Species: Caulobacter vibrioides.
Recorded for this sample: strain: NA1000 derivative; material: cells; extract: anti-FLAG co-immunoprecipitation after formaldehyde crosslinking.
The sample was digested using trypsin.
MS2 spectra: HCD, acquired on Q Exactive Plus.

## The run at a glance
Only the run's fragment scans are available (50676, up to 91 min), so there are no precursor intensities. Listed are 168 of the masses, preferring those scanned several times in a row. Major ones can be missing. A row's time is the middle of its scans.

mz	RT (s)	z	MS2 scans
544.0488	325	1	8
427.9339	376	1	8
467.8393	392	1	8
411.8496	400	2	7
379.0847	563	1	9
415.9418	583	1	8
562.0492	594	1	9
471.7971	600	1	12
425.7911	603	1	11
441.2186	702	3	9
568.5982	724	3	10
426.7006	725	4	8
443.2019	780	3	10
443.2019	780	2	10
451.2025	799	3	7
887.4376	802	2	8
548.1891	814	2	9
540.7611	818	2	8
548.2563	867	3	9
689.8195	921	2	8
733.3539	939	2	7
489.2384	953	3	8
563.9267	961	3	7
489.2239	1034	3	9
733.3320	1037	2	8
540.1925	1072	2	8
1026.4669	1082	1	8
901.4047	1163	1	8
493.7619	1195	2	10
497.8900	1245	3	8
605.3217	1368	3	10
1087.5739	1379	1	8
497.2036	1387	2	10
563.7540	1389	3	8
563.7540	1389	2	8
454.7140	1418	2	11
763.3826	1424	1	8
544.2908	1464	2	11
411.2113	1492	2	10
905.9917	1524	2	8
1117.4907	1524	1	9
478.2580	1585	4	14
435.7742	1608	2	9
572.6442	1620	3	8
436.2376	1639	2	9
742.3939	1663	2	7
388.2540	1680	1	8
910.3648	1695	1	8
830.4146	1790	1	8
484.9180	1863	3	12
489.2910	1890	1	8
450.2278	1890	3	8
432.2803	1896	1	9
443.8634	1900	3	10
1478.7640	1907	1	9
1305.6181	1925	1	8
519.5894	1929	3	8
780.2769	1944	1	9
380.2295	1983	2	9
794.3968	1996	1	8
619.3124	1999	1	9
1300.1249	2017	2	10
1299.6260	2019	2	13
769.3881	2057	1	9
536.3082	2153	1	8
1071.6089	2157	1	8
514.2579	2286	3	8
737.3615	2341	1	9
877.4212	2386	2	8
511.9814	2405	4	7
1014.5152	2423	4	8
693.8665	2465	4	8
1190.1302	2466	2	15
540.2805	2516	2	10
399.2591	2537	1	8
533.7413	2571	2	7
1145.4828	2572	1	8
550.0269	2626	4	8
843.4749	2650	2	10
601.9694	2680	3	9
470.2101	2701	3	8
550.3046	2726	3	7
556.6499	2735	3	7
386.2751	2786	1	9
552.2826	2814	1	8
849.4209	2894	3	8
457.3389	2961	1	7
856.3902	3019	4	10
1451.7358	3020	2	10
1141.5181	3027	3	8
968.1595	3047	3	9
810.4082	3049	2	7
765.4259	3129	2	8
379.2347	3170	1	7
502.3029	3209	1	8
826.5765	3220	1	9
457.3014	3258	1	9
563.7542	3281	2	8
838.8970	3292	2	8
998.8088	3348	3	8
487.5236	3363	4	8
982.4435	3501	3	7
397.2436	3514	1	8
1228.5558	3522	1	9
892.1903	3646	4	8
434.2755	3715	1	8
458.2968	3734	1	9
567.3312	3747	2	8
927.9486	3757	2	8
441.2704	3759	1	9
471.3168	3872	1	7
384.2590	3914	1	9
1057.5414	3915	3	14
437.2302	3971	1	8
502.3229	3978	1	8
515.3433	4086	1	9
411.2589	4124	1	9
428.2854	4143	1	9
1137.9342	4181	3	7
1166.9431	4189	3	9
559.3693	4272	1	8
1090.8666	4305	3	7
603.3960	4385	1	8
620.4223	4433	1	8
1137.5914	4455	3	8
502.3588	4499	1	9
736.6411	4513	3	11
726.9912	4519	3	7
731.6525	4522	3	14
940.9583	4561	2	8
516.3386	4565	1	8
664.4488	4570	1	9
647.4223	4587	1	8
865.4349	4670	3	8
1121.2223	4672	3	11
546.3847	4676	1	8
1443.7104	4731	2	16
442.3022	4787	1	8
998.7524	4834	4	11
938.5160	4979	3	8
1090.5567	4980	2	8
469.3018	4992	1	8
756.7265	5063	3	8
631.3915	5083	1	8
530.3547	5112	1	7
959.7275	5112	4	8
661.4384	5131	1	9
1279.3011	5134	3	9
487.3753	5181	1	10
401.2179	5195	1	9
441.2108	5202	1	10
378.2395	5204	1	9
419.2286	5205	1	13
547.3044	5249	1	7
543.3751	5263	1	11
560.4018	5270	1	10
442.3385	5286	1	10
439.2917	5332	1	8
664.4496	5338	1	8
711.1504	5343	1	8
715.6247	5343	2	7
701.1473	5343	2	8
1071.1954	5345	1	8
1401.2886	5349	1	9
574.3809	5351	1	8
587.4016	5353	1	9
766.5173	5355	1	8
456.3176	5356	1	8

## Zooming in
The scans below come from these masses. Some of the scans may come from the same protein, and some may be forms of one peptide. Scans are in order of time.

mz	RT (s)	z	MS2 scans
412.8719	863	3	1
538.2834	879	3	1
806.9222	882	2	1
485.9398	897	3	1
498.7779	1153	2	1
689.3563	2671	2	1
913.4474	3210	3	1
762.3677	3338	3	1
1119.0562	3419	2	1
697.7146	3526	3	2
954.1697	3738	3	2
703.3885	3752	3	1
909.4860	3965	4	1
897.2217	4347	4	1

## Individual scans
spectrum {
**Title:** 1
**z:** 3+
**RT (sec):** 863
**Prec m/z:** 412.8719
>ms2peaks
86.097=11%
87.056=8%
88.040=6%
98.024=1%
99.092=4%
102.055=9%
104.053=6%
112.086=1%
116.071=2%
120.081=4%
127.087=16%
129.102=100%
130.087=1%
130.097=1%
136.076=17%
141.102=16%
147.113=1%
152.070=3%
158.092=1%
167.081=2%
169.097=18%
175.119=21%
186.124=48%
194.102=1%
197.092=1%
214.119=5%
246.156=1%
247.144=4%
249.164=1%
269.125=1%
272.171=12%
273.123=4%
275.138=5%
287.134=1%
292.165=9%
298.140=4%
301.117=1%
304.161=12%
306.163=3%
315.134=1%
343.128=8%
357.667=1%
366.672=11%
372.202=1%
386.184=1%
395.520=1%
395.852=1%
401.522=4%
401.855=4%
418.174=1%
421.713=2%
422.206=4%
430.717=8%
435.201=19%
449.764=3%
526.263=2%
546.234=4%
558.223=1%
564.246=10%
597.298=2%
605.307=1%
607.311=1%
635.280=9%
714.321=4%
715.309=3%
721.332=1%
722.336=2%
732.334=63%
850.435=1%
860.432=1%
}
Fragment assignments: 175.119 y1; 304.161 y2; 435.201 y3; 564.246 y4; 635.280 y5; 732.334 y6; 366.672 y6++; 860.432 y7; 430.717 y7++; 214.119 b2; 158.092 y1-NH3; 287.134 y2-NH3; 418.174 y3-NH3; 546.234 y4-H2O; 714.321 y6-H2O; 715.309 y6-NH3; 357.667 y6-H2O++; 421.713 y7-H2O++; 422.206 y7-NH3++; 197.092 b2-NH3; 87.056 a1; 186.124 a2; 141.102 int. PA-CO; 169.097 int. PA; 292.165 int. YK; 298.140 int. PAE; 558.223 int. PAEME; 102.055 imm(E); 104.053 imm(M); 112.086 imm(R-NH3); 136.076 imm(Y)
Sequence: NVYKPAEMER
Reliability: 99%
Source protein: a variant or close relative of UDP-glucose 6-dehydrogenase (CCNA_02465, A0A0H3C9U8)

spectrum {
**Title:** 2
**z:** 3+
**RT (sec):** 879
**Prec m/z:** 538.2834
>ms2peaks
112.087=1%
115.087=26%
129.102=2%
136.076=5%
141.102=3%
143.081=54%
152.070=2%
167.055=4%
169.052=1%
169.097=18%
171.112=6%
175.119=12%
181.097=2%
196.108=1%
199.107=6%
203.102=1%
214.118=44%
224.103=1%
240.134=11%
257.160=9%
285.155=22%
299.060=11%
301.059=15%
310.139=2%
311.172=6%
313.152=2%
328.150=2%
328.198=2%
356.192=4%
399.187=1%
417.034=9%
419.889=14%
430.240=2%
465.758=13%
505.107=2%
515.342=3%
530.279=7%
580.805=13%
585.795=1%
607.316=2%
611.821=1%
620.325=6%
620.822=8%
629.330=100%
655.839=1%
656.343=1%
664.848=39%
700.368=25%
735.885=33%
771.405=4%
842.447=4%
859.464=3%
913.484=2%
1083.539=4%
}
Fragment assignments: 175.119 y1; 515.342 y4; 430.240 y8++; 465.758 y9++; 530.279 y10++; 580.805 y11++; 629.330 y12++; 664.848 y13++; 700.368 y14++; 735.885 y15++; 771.405 y16++; 143.081 b2; 214.118 b3; 285.155 b4; 356.192 b5; 842.447 y8-NH3; 913.484 y9-NH3; 620.325 y12-H2O++; 620.822 y12-NH3++; 655.839 y13-H2O++; 196.108 b3-H2O; 115.087 a2; 257.160 a4; 328.198 a5; 141.102 int. AP-CO; 169.097 int. AP; 171.112 int. PT-CO; 181.097 int. PT-H2O; 199.107 int. PT; 240.134 int. AAP; 310.139 int. PTE-H2O; 311.172 int. AAAP; 328.150 int. PTE; 399.187 int. APTE; 112.087 imm(R-NH3); 656.343 y13-H2O++ iso1
Sequence: AAAAAPTEAGGTEAIRR
Reliability: 99%
Source protein: Tetratricopeptide repeat family protein (CCNA_01396, A0A0H3C996)

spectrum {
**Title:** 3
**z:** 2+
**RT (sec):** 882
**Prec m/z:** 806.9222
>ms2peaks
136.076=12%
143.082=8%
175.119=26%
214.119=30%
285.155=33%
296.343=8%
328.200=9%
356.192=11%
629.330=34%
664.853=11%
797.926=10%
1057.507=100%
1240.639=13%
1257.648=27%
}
The same neutral mass as scan 2, in a different charge state and at about the same time. Shared peaks include that scan's b2, b3, b4, b5, y1, y12++ and y13++.
Fragment assignments: 175.119 y1; 1257.648 y12; 629.330 y12++; 664.853 y13++; 143.082 b2; 214.119 b3; 285.155 b4; 356.192 b5; 328.200 a5
Sequence: AAAAAPTEAGGTEAIRR
Reliability: 90%
Source protein: Tetratricopeptide repeat family protein (CCNA_01396, A0A0H3C996)

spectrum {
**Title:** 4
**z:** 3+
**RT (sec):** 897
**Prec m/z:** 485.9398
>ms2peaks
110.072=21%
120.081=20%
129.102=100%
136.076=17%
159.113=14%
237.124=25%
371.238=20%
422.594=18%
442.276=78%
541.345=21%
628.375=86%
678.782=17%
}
Fragment assignments: 371.238 y3; 442.276 y4; 541.345 y5; 628.375 y6
Sequence: INRGGQTTSVAVRP
Reliability: 90%
Source protein: Pilus assembly protein CpaB (cpaB, A0A0H3CC71)

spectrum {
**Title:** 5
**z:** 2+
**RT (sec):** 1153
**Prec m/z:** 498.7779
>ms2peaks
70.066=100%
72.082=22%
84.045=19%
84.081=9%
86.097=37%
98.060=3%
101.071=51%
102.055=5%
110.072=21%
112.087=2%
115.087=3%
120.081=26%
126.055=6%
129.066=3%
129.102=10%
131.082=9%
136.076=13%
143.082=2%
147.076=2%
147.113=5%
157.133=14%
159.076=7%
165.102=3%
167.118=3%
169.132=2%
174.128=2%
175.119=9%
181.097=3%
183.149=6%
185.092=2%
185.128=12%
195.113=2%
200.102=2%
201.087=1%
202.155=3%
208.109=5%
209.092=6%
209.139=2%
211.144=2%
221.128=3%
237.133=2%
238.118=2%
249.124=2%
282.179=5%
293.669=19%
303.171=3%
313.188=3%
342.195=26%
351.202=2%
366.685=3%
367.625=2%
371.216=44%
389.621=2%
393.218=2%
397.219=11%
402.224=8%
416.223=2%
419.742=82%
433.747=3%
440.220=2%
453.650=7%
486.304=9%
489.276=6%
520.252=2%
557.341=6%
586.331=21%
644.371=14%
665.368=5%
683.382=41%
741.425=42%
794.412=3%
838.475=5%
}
Fragment assignments: 175.119 y1; 486.304 y4; 557.341 y5; 644.371 y6; 741.425 y7; 371.216 y7++; 838.475 y8; 419.742 y8++; 159.076 b2; 238.118 b3-H2O; 131.082 a2; 167.118 int. PP-CO; 185.092 int. PS; 195.113 int. PP; 70.066 imm(P); 86.097 imm(L/I); 112.087 imm(R-NH3)
Sequence: SAPPSAPTLR
Reliability: 99%
Source protein: Tetratricopeptide repeat family protein (CCNA_01396, A0A0H3C996)

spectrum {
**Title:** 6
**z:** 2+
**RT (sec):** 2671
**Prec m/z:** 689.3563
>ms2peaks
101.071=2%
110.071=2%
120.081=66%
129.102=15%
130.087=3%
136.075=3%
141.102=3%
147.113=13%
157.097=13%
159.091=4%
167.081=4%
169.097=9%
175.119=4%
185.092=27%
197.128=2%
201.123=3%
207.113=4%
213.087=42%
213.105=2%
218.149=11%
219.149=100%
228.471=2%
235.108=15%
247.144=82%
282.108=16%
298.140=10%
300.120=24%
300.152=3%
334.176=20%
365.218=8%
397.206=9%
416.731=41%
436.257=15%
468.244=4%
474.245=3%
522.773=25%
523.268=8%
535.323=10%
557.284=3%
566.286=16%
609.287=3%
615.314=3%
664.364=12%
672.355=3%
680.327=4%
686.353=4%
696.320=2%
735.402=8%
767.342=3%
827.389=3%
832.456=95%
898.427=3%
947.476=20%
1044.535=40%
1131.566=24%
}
Fragment assignments: 147.113 y1; 218.149 y2; 365.218 y3; 436.257 y4; 535.323 y5; 664.364 y6; 735.402 y7; 832.456 y8; 416.731 y8++; 947.476 y9; 474.245 y9++; 1044.535 y10; 522.773 y10++; 1131.566 y11; 566.286 y11++; 247.144 b2; 334.176 b3; 129.102 y1-H2O; 130.087 y1-NH3; 201.123 y2-NH3; 557.284 y11-H2O++; 219.149 a2; 141.102 int. PA-CO; 157.097 int. SP-CO; 167.081 int. SP-H2O; 169.097 int. PA; 185.092 int. SP; 207.113 int. FS-CO; 213.087 int. PD; 235.108 int. FS; 282.108 int. SPD-H2O; 298.140 int. PAE; 300.120 int. SPD; 397.206 int. PAEV; 468.244 int. PAEVA; 609.287 int. PDPAEV; 615.314 int. PAEVAF; 120.081 imm(F)
Sequence: VFSPDPAEVAFAK
Reliability: 99%
Source protein: Citrate lyase beta subunit (CCNA_03094, A0A0H3CAR4)

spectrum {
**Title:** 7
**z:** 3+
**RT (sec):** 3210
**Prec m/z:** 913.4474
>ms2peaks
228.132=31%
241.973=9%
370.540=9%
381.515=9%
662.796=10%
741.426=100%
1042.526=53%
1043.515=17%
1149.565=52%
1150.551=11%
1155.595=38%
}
Fragment assignments: 741.426 y7; 1042.526 y10; 1155.595 y11; 662.796 b13-H2O++
Sequence: DGNSKEAATYFGTAAVLGEDPGVIAER
Reliability: 60%
Source protein: Tetratricopeptide repeat family protein (CCNA_01396, A0A0H3C996), if the peptide is right

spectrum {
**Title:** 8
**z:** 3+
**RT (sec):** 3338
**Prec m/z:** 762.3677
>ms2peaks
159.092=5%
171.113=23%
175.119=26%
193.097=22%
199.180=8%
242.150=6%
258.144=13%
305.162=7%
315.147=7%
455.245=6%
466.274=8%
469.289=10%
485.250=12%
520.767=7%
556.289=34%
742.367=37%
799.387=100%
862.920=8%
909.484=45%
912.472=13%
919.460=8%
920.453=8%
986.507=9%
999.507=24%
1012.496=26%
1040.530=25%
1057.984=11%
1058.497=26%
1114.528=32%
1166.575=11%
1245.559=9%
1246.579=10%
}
Fragment assignments: 175.119 y1; 485.250 y3; 556.289 y4; 742.367 y5; 799.387 y6; 912.472 y7; 999.507 y8; 1114.528 y9; 1245.559 y10; 1057.984 y19++; 171.113 b2; 242.150 b3; 469.289 b5; 909.484 b10; 455.245 b10++; 1040.530 b11; 520.767 b11++; 305.162 y2-NH3; 258.144 int. SLG; 315.147 int. GWA; 159.092 imm(W)
Sequence: AVAARPQSGAMMDSLGWAYFR
Reliability: 99%
Source protein: Tetratricopeptide repeat family protein (CCNA_01396, A0A0H3C996)

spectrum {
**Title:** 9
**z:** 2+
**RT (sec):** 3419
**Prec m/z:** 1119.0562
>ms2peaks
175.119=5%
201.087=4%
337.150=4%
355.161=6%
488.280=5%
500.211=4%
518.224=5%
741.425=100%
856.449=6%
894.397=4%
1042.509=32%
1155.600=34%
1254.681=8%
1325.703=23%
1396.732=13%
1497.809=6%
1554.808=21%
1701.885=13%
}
Fragment assignments: 175.119 y1; 488.280 y4; 741.425 y7; 856.449 y8; 1042.509 y10; 1155.600 y11; 1254.681 y12; 1325.703 y13; 1396.732 y14; 1497.809 y15; 1554.808 y16; 1701.885 y17; 201.087 b2; 355.161 b4-H2O; 518.224 b5-H2O; 894.397 b9-H2O
Sequence: EAATYFGTAAVLGEDPGVIAER
Reliability: 99%
Source protein: Tetratricopeptide repeat family protein (CCNA_01396, A0A0H3C996)

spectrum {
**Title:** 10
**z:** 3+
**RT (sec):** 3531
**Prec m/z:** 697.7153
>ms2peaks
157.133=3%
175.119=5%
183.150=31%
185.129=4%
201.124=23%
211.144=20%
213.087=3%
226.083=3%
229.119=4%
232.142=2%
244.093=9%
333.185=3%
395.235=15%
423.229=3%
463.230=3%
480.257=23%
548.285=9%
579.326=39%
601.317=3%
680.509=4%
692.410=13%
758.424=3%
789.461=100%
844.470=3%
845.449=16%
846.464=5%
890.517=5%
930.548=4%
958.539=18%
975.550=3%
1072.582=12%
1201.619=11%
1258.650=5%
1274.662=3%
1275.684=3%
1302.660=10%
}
Fragment assignments: 175.119 y1; 232.142 y2; 333.185 y3; 480.257 y4; 579.326 y5; 692.410 y6; 789.461 y7; 395.235 y7++; 890.517 y8; 229.119 b2; 548.285 b4; 758.424 b6; 845.449 b7; 423.229 b7++; 958.539 b8; 1072.582 b9; 1201.619 b10; 601.317 b10++; 1302.660 b11; 463.230 y4-NH3; 201.124 a2; 930.548 a8; 183.150 int. PL-CO; 211.144 int. PL; 226.083 int. NE-H2O; 244.093 int. NE
Sequence: DLYRPLSLNETPIVFTGR
Reliability: 99%
Source protein: UDP-glucose 6-dehydrogenase (CCNA_02465, A0A0H3C9U8)

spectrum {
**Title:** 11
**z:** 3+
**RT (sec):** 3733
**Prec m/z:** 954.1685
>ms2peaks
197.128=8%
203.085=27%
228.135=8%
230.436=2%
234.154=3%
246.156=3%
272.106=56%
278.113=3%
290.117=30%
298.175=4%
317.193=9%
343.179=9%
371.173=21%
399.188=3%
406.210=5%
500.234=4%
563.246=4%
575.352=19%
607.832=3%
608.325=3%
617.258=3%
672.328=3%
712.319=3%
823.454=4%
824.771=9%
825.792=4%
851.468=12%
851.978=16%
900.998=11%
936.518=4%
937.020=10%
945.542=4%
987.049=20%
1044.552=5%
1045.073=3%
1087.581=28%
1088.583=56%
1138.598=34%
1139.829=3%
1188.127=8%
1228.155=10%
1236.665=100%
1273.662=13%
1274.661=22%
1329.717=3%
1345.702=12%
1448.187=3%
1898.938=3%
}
Fragment assignments: 575.352 y5; 945.542 y8; 607.832 y11++; 851.468 y16++; 900.998 y17++; 936.518 y18++; 987.049 y19++; 1044.552 y20++; 1138.598 y22++; 1188.127 y23++; 1236.665 y24++; 1329.717 y26++; 203.085 b2; 290.117 b3; 1228.155 y24-NH3++; 272.106 b3-H2O; 371.173 b4-H2O; 197.128 int. VP; 228.135 int. AVG; 298.175 int. PVT; 500.234 int. PVTSD; 937.020 y18++ iso1
Sequence: AMSVPVTSDTAVGGFILPGDRVDVLSTR
Reliability: 90%
Source protein: Pilus assembly protein CpaB (cpaB, A0A0H3CC71)

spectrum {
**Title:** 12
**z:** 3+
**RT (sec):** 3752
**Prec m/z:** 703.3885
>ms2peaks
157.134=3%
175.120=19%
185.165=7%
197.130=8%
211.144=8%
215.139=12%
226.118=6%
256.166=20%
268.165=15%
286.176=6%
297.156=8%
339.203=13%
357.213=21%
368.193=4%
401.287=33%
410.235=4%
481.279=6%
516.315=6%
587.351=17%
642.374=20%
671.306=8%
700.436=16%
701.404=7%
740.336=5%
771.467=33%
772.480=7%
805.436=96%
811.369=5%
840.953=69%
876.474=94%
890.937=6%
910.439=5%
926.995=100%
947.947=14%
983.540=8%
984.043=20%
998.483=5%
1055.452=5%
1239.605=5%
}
Fragment assignments: 175.120 y1; 401.287 y3; 516.315 y4; 587.351 y5; 700.436 y6; 771.467 y7; 642.374 y12++; 805.436 y15++; 840.953 y16++; 876.474 y17++; 926.995 y18++; 983.540 y19++; 256.166 b3; 357.213 b4; 339.203 b4-H2O; 410.235 b5-H2O; 481.279 b6-H2O; 197.130 int. LT-H2O; 215.139 int. LT; 268.165 int. ALT-H2O; 286.176 int. ALT
Sequence: AALTAAPNDRDAAVALADLLR
Reliability: 99%
Source protein: Tetratricopeptide repeat family protein (CCNA_01396, A0A0H3C996)

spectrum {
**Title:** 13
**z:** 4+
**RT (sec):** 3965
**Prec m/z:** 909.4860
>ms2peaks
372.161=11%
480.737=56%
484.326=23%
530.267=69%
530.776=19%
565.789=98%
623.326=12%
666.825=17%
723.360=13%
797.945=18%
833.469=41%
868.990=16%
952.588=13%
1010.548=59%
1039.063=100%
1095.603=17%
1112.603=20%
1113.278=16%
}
Fragment assignments: 484.326 y4; 952.588 y9; 797.945 y16++; 833.469 y17++; 868.990 y18++; 1010.548 y20++; 1039.063 y21++; 1095.603 y22++; 1112.603 y33+++; 666.825 b13++; 723.360 b14++
Sequence: SDPPGFPHQQAVALLGPWAAAAAGDKEGAIVQPVLR
Reliability: 90%
Source protein: Tetratricopeptide repeat family protein (CCNA_01396, A0A0H3C996)

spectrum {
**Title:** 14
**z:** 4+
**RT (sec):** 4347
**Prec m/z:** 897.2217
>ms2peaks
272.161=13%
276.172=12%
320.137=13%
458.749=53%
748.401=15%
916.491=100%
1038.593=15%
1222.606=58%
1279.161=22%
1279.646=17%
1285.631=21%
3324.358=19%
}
Fragment assignments: 748.401 y7; 916.491 y9; 458.749 y9++; 1285.631 y24++; 272.161 b3; 1222.606 b23++; 1279.161 b24++; 276.172 int. FK
Sequence: TIGVLGVTFKPNTDDMRDAPSLDILPALQTMGAK
Reliability: 60%
Source protein: UDP-glucose 6-dehydrogenase (CCNA_02465, A0A0H3C9U8), if the peptide is right

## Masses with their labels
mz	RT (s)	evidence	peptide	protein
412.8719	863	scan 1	NVYKPAEMER	a variant or close relative of UDP-glucose 6-dehydrogenase (A0A0H3C9U8)
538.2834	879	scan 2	AAAAAPTEAGGTEAIRR	Tetratricopeptide repeat family protein (A0A0H3C996)
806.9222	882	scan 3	AAAAAPTEAGGTEAIRR	Tetratricopeptide repeat family protein (A0A0H3C996)
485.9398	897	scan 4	INRGGQTTSVAVRP	cpaB
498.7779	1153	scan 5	SAPPSAPTLR	Tetratricopeptide repeat family protein (A0A0H3C996)
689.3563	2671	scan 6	VFSPDPAEVAFAK	Citrate lyase beta subunit (A0A0H3CAR4)
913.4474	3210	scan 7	DGNSKEAATYFGTAAVLGEDPGVIAER (uncertain)	Tetratricopeptide repeat family protein (A0A0H3C996), if the peptide is right
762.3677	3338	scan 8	AVAARPQSGAMMDSLGWAYFR	Tetratricopeptide repeat family protein (A0A0H3C996)
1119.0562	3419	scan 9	EAATYFGTAAVLGEDPGVIAER	Tetratricopeptide repeat family protein (A0A0H3C996)
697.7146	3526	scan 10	DLYRPLSLNETPIVFTGR	UDP-glucose 6-dehydrogenase (A0A0H3C9U8)
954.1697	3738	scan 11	AMSVPVTSDTAVGGFILPGDRVDVLSTR	cpaB
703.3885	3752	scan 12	AALTAAPNDRDAAVALADLLR	Tetratricopeptide repeat family protein (A0A0H3C996)
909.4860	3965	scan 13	SDPPGFPHQQAVALLGPWAAAAAGDKEGAIVQPVLR	Tetratricopeptide repeat family protein (A0A0H3C996)
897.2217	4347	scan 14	TIGVLGVTFKPNTDDMRDAPSLDILPALQTMGAK (uncertain)	UDP-glucose 6-dehydrogenase (A0A0H3C9U8), if the peptide is right

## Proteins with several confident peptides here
- Scans 1 and 10: 2 peptides of UDP-glucose 6-dehydrogenase (CCNA_02465, A0A0H3C9U8) or of its close relatives. Scan 14 may belong here too.
- Scans 2, 3, 5, 8, 9, 12 and 13: 6 peptides of Tetratricopeptide repeat family protein (CCNA_01396, A0A0H3C996). These scans cover residues 62-83, 97-113, 138-173, 261-270, 367-387 and 473-493 of its 576 residues. Scan 7 may belong here too.
- Scans 4 and 11: 2 peptides of Pilus assembly protein CpaB (cpaB, A0A0H3CC71). These scans cover residues 162-189 and 284-297 of its 297 residues.